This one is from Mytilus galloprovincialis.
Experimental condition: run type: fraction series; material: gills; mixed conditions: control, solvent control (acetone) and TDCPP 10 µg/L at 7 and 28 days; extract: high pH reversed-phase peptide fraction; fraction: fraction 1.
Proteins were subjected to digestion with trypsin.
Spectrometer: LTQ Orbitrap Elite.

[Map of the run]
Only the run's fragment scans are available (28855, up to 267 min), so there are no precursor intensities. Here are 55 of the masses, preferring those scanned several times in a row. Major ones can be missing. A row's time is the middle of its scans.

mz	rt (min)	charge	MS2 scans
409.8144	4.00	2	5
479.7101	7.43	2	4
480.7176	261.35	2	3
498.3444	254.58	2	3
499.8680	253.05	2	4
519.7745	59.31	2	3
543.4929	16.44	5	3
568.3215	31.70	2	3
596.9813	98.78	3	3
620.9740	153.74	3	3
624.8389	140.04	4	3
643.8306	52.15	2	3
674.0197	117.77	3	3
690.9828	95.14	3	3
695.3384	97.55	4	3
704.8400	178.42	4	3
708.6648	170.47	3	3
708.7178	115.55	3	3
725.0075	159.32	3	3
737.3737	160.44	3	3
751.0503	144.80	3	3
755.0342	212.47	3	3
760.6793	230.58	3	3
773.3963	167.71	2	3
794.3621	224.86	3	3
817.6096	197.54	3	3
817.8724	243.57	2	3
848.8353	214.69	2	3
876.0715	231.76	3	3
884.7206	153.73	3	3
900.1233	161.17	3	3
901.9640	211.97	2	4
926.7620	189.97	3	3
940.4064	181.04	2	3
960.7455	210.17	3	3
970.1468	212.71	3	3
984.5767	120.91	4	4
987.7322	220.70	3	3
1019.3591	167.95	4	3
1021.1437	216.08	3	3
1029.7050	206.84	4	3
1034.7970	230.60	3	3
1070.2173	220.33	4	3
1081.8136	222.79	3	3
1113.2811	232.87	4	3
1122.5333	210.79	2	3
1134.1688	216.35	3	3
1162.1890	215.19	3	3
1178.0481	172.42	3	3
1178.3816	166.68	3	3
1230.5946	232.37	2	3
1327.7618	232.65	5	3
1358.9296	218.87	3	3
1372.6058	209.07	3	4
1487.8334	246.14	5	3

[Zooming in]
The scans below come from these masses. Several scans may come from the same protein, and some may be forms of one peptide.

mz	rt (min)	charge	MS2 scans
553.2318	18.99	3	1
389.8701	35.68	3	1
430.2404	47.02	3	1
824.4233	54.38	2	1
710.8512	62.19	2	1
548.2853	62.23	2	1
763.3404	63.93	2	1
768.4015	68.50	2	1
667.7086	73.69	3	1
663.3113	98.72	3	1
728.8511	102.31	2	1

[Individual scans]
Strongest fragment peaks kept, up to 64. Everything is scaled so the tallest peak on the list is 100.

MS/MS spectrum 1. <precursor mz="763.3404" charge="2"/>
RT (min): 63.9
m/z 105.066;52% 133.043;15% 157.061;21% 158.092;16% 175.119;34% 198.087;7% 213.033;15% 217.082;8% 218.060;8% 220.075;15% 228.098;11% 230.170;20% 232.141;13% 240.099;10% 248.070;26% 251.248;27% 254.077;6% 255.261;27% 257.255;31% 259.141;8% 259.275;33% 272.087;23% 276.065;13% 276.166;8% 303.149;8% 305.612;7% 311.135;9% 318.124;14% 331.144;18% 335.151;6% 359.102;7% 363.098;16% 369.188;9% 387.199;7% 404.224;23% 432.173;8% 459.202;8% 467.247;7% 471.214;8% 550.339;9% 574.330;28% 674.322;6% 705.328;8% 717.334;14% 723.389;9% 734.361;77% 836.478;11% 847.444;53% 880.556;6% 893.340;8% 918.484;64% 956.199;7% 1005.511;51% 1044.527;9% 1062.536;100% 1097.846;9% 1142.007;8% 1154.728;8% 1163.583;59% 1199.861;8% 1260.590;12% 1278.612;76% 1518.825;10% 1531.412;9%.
Best hit: SC(+57.02)DTGSAIC(+57.02)GIQTR
ID confidence: 99%
Protein: Vitelline membrane outer layer 1-like protein (MGAL_10B064031, A0A8B6E1P9)
Peak labels: 1062.536: y10; 734.361: y6; 1278.612: y12; 918.484: y8; 1163.583: y11; 847.444: y7; 1005.511: y9; 175.119: y1; 574.330: y5; 248.070: b2; 404.224: y3; 331.144: internal IC(+57.02)G; 363.098: b3; 158.092: y1-NH3; 220.075: a2; 133.043: Imm-C(cam); 717.334: y6-NH3; 276.065: internal C(+57.02)D; 1260.590: y12-H2O; 1044.527: y10-H2O; 217.082: internal DT; 276.166: y2; 459.202: internal C(+57.02)GIQ; 218.060: internal C(+57.02)G; 259.141: y2-NH3; 387.199: y3-NH3

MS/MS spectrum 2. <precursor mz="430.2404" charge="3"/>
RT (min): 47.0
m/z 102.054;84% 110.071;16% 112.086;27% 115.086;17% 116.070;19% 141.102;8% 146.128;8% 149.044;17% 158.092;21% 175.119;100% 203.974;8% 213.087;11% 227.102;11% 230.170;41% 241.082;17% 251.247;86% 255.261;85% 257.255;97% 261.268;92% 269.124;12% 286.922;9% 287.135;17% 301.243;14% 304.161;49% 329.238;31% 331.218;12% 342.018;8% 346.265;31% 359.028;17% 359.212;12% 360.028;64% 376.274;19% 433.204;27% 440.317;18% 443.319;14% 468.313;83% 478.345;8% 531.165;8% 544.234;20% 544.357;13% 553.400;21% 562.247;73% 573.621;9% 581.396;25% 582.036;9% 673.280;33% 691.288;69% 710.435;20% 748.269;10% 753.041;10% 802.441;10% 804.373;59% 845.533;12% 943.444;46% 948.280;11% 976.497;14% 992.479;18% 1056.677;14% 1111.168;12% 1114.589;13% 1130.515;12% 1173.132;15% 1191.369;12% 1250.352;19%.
Best hit: (+229.16)-VRLEEEER
ID confidence: 99%
Protein: U4/U6.U5 tri-snRNP component SNU23 (MGAL_10B024014, A0A8B6DS35)
Peak labels: 175.119: y1; 102.054: Imm-E; 468.313: b2-NH3; 562.247: y4; 691.288: y5; 804.373: y6; 304.161: y2; 943.444: y7-NH3; 230.170: cleaved tag; 673.280: y5-H2O; 329.238: b1; 433.204: y3; 112.086: Imm-R-NH3; 581.396: b3-NH3; 158.092: y1-NH3; 710.435: b4-NH3; 544.234: y4-H2O; 287.135: y2-NH3; 301.243: a1; 1114.589: b7

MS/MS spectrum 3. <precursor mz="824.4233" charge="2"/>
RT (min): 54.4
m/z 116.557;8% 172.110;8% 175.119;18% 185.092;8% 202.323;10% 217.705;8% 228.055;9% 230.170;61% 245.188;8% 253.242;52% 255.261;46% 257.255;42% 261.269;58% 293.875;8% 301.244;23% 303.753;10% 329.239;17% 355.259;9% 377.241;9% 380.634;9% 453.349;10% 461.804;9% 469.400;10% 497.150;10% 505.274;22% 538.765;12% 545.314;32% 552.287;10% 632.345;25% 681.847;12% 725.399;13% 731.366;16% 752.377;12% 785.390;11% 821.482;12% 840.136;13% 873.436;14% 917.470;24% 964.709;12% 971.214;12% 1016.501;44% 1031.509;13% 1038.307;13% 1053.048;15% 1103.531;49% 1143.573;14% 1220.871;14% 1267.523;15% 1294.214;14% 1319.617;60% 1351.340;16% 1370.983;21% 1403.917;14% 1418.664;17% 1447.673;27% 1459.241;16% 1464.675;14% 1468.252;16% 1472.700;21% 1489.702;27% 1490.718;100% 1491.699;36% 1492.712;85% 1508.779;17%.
Best hit: (+229.16)-VSESPSTPETTQR
ID confidence: 99%
Protein: F-box protein 20 (MGAL_10B076727, A0A8B6EA03)
Peak labels: 230.170: cleaved tag; 1319.617: y12; 1103.531: y10; 1016.501: y9; 545.314: b3; 632.345: b4; 917.470: b7; 301.244: a1; 505.274: y4; 175.119: y1; 329.239: b1; 731.366: y6; 1143.573: b9

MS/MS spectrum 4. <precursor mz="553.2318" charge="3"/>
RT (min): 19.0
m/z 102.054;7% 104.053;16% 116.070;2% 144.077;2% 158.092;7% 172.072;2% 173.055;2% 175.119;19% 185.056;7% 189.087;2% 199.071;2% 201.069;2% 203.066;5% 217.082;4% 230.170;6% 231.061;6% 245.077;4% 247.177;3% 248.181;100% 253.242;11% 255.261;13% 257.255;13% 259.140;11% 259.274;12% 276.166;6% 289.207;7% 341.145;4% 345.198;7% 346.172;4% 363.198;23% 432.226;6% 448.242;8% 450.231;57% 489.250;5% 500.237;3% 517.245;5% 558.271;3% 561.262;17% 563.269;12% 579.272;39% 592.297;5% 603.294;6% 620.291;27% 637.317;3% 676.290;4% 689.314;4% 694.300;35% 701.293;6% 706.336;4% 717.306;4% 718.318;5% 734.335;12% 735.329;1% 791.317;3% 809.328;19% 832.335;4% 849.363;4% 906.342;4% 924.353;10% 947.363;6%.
Best hit: (+229.16)-MSDGNDDDESSTR
ID confidence: 99%
Protein: Superoxide dismutase, Cu-Zn family (MGAL_10B006249, A0A8B6H5V4)
Peak labels: 450.231: y4; 579.272: y5; 694.300: y6; 620.291: b4; 363.198: y3; 809.328: y7; 175.119: y1; 561.262: y5-H2O; 104.053: Imm-M; 563.269: b3; 734.335: b5; 259.140: y2-NH3; 924.353: y8; 448.242: b2; 185.056: internal SD-H2O; 158.092: y1-NH3; 102.054: Imm-E; 276.166: y2; 231.061: internal DD; 947.363: b7-NH3; 230.170: cleaved tag; 592.297: a4; 203.066: internal SD; 832.335: b6-NH3; 717.306: b5-NH3; 676.290: y6-H2O; 245.077: internal DE; 906.342: y8-H2O; 849.363: b6; 217.082: internal ES; 346.172: y3-NH3; 706.336: a5; 791.317: y7-H2O; 173.055: internal DG; 199.071: internal ES-H2O; 189.087: internal ST; 172.072: internal GN; 144.077: internal GN-CO

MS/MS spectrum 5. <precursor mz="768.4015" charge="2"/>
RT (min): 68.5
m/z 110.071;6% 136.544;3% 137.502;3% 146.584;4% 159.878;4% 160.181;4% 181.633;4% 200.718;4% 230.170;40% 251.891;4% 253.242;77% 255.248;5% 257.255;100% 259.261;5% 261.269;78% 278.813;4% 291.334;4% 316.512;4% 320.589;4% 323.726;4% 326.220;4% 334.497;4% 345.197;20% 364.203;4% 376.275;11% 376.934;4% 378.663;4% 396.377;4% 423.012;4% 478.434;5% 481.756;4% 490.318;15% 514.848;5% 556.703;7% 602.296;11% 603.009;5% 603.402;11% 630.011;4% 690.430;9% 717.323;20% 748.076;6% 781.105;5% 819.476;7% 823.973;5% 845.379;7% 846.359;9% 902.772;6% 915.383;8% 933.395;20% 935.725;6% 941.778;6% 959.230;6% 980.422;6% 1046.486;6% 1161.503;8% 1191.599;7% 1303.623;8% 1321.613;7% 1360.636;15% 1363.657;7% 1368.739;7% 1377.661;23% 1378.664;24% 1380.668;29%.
Best hit: (+229.16)-DQEDESLNK(+229.16)
ID confidence: 99%
Protein: Rho GDP-dissociation inhibitor 3 (MGAL_10B057277, A0A8B6CIZ4)
Peak labels: 230.170: cleaved tag; 717.323: b4; 345.197: b1; 933.395: b6; 490.318: y2; 602.296: b3; 376.275: y1; 603.402: y3; 846.359: b5; 690.430: y4; 915.383: b6-H2O; 1191.599: y8; 819.476: y5; 1046.486: b7

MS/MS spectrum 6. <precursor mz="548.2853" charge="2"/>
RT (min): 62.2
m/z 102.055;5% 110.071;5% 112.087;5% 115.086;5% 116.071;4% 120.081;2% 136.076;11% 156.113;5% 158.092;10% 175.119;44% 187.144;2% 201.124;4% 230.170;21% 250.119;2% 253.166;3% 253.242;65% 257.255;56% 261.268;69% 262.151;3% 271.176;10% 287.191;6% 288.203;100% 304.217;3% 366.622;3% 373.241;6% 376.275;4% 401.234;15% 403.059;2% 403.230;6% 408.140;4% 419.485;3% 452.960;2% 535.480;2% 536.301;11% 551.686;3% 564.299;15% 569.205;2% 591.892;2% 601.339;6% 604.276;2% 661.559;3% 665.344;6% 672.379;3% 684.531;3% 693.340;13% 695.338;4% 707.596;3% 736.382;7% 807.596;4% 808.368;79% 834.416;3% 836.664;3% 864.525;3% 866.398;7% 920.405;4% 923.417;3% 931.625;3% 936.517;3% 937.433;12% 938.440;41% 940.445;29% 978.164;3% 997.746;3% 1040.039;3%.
Best hit: (+229.16)-GNYEDLR
ID confidence: 99%
Protein: Uncharacterized protein (MGAL_10B086313, A0A8B6H7L9)
Peak labels: 288.203: y2; 808.368: b5; 175.119: y1; 230.170: cleaved tag; 401.234: b2; 564.299: b3; 693.340: b4; 536.301: a3; 136.076: Imm-Y; 271.176: y2-NH3; 158.092: y1-NH3; 403.230: y3; 287.191: b1; 665.344: a4; 373.241: a2; 112.087: Imm-R-NH3; 102.055: Imm-E; 408.140: internal YED; 695.338: y5

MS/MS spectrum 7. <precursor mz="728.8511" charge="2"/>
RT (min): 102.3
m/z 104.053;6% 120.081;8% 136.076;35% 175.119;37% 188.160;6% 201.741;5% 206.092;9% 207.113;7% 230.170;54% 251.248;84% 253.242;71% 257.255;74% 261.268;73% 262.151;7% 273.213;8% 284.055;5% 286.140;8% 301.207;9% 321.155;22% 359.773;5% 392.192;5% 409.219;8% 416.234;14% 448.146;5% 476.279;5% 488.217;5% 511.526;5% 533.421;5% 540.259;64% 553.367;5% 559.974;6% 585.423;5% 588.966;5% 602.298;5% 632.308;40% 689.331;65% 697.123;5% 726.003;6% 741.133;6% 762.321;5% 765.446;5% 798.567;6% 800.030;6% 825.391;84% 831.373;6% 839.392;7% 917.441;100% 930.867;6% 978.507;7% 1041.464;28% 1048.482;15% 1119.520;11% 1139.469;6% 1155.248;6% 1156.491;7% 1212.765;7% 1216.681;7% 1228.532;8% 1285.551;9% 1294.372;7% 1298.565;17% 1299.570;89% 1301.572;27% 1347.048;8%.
Best hit: (+229.16)-ADTDGIDMAYR
ID confidence: 99%
Protein: Alanine--tRNA ligase (MGAL_10B044432, A0A8B6C9A5)
Peak labels: 917.441: b7; 825.391: y7; 689.331: b5; 540.259: y4; 230.170: cleaved tag; 632.308: b4; 175.119: y1; 136.076: Imm-Y; 1041.464: y9; 321.155: y2-NH3; 1048.482: b8; 416.234: b2; 1119.520: b9; 301.207: b1; 273.213: a1; 409.219: y3; 286.140: internal DGI; 1156.491: y10; 1139.469: y10-NH3; 104.053: Imm-M; 392.192: y3-NH3

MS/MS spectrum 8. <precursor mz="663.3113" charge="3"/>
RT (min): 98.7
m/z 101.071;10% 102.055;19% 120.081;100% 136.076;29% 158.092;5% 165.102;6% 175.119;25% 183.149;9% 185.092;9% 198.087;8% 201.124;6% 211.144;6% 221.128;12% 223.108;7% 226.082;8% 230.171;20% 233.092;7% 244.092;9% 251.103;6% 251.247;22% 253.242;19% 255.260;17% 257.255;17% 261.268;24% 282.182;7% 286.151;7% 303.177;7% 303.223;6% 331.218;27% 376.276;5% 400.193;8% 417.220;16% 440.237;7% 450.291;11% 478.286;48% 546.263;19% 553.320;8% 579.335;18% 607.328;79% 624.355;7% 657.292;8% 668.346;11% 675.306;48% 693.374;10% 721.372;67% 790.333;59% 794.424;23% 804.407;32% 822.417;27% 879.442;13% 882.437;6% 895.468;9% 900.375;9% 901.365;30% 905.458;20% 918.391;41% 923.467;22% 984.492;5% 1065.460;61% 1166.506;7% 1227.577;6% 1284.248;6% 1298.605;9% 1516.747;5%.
Best hit: (+229.16)-TFENTTFQDEENQR
ID confidence: 99%
Protein: SEA domain-containing protein (MGAL_10B007096, A0A8B6GMY8)
Peak labels: 120.081: Imm-F; 607.328: b3; 721.372: b4; 1065.460: y8; 790.333: y6; 675.306: y5; 478.286: b2; 918.391: y7; 804.407: b5-H2O; 901.365: y7-NH3; 822.417: b5; 331.218: b1; 175.119: y1; 794.424: a5; 923.467: b6; 905.458: b6-H2O; 230.171: cleaved tag; 546.263: y4; 102.055: Imm-E; 579.335: a3; 417.220: y3; 450.291: a2; 693.374: a4; 101.071: Imm-Q; 244.092: internal EN; 895.468: a6; 900.375: y7-H2O; 400.193: y3-NH3; 226.082: internal EN-H2O; 657.292: y5-H2O; 1166.506: y9; 286.151: y2-NH3; 303.177: y2; 303.223: a1; 158.092: y1-NH3

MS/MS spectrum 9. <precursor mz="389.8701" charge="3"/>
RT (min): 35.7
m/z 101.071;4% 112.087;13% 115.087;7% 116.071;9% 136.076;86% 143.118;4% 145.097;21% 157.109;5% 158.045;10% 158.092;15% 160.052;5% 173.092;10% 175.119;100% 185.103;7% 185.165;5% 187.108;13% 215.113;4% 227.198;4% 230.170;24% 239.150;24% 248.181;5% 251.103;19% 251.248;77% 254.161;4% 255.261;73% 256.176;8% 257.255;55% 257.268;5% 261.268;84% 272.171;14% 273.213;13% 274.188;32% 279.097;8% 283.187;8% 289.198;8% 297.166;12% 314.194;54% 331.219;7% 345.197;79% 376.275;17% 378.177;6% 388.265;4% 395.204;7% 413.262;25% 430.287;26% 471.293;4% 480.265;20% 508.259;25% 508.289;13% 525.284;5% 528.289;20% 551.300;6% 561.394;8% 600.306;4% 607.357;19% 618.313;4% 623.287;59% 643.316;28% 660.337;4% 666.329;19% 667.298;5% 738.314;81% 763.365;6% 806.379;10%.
Best hit: (+229.16)-DYDDVRR
ID confidence: 99%
Protein: Leucyl aminopeptidase (MGAL_10B063438, A0A8B6EFR5)
Peak labels: 175.119: y1; 136.076: Imm-Y; 738.314: b4; 345.197: b1; 623.287: b3; 314.194: y2-NH3; 643.316: y5-NH3; 430.287: y3; 413.262: y3-NH3; 508.259: b2; 230.170: cleaved tag; 480.265: a2; 528.289: y4-NH3; 251.103: internal YD-CO; 158.092: y1-NH3; 112.087: Imm-R-NH3; 806.379: y6-NH3; 279.097: internal YD; 256.176: internal VR; 331.219: y2; 157.109: y1-H2O; 660.337: y5

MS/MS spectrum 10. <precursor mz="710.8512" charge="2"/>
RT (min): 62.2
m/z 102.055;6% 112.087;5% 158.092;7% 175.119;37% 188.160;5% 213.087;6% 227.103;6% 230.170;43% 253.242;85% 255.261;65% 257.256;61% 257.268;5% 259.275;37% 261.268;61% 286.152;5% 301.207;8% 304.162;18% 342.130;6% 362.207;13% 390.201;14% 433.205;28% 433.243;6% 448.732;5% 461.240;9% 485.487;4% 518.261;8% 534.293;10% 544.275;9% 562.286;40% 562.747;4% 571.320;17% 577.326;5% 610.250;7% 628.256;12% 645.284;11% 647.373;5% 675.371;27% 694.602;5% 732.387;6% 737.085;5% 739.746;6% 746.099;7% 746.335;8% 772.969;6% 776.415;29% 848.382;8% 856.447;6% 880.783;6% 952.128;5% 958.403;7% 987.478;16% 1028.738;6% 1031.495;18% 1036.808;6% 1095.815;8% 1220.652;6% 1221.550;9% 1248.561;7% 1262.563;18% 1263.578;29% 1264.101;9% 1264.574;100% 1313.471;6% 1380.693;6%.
Best hit: (+229.16)-C(+57.02)ATITPDEER
ID confidence: 99%
Protein: Isocitrate dehydrogenase [NADP] (I1VYX4)
Peak labels: 230.170: cleaved tag; 562.286: b3; 175.119: y1; 776.415: b5; 433.205: y3; 675.371: b4; 304.162: y2; 1031.495: y9; 390.201: b1; 362.207: a1; 628.256: y5-NH3; 645.284: y5; 534.293: a3; 461.240: b2; 544.275: b3-H2O; 746.335: y6; 158.092: y1-NH3; 102.055: Imm-E; 342.130: internal PDE; 433.243: a2; 647.373: a4; 112.087: Imm-R-NH3; 286.152: y2-H2O

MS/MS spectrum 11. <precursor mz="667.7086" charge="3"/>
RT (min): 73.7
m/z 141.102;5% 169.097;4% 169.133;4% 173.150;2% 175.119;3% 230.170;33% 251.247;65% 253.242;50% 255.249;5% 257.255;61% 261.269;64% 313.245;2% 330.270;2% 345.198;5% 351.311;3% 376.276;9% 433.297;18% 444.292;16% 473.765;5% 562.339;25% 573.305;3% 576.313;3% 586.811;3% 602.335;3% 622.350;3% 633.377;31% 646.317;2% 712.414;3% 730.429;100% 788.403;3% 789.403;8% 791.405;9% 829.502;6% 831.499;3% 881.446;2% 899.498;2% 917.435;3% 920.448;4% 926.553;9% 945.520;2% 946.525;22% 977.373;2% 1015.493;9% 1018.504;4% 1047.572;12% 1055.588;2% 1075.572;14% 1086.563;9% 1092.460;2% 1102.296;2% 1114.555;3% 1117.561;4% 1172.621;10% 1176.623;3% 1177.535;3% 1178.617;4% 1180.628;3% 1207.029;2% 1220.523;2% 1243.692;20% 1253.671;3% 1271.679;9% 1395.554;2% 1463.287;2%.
Best hit: (+229.16)-DK(+229.16)EDEPVPAEGK(+229.16)
ID confidence: 99%
Protein: Myosin heavy chain 6/7 (MGAL_10B051510, A0A8B6GIC2)
Peak labels: 730.429: y5; 230.170: cleaved tag; 633.377: y4; 562.339: y3; 946.525: b4; 1243.692: a7; 433.297: y2; 1075.572: b5; 1047.572: a5; 1172.621: b6; 376.276: y1; 1271.679: b7; 926.553: y7; 829.502: y6; 473.765: b4 2+; 345.198: b1; 586.811: b6 2+; 1253.671: b7-H2O; 831.499: b3; 602.335: internal K(+229.16)ED; 712.414: y5-H2O; 1055.588: y8

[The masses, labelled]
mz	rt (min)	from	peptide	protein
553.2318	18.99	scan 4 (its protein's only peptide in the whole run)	(+229.16)-MSDGNDDDESSTR	Superoxide dismutase, Cu-Zn family (A0A8B6H5V4) (rests on one peptide)
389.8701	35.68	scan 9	(+229.16)-DYDDVRR	Leucyl aminopeptidase (A0A8B6EFR5)
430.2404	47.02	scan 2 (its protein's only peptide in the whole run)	(+229.16)-VRLEEEER	U4/U6.U5 tri-snRNP component SNU23 (A0A8B6DS35) (rests on one peptide)
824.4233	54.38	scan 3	(+229.16)-VSESPSTPETTQR	F-box protein 20 (A0A8B6EA03)
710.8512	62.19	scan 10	(+229.16)-C(+57.02)ATITPDEER	Isocitrate dehydrogenase [NADP] (I1VYX4)
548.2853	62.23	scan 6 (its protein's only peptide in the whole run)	(+229.16)-GNYEDLR	Uncharacterized protein (A0A8B6H7L9) (rests on one peptide)
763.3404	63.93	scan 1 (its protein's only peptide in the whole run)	SC(+57.02)DTGSAIC(+57.02)GIQTR	Vitelline membrane outer layer 1-like protein (A0A8B6E1P9) (rests on one peptide)
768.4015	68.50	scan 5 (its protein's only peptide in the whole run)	(+229.16)-DQEDESLNK(+229.16)	Rho GDP-dissociation inhibitor 3 (A0A8B6CIZ4) (rests on one peptide)
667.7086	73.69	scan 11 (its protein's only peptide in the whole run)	(+229.16)-DK(+229.16)EDEPVPAEGK(+229.16)	Myosin heavy chain 6/7 (A0A8B6GIC2) (rests on one peptide)
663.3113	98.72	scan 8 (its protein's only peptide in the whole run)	(+229.16)-TFENTTFQDEENQR	SEA domain-containing protein (A0A8B6GMY8) (rests on one peptide)
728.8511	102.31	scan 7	(+229.16)-ADTDGIDMAYR	Alanine--tRNA ligase (A0A8B6C9A5)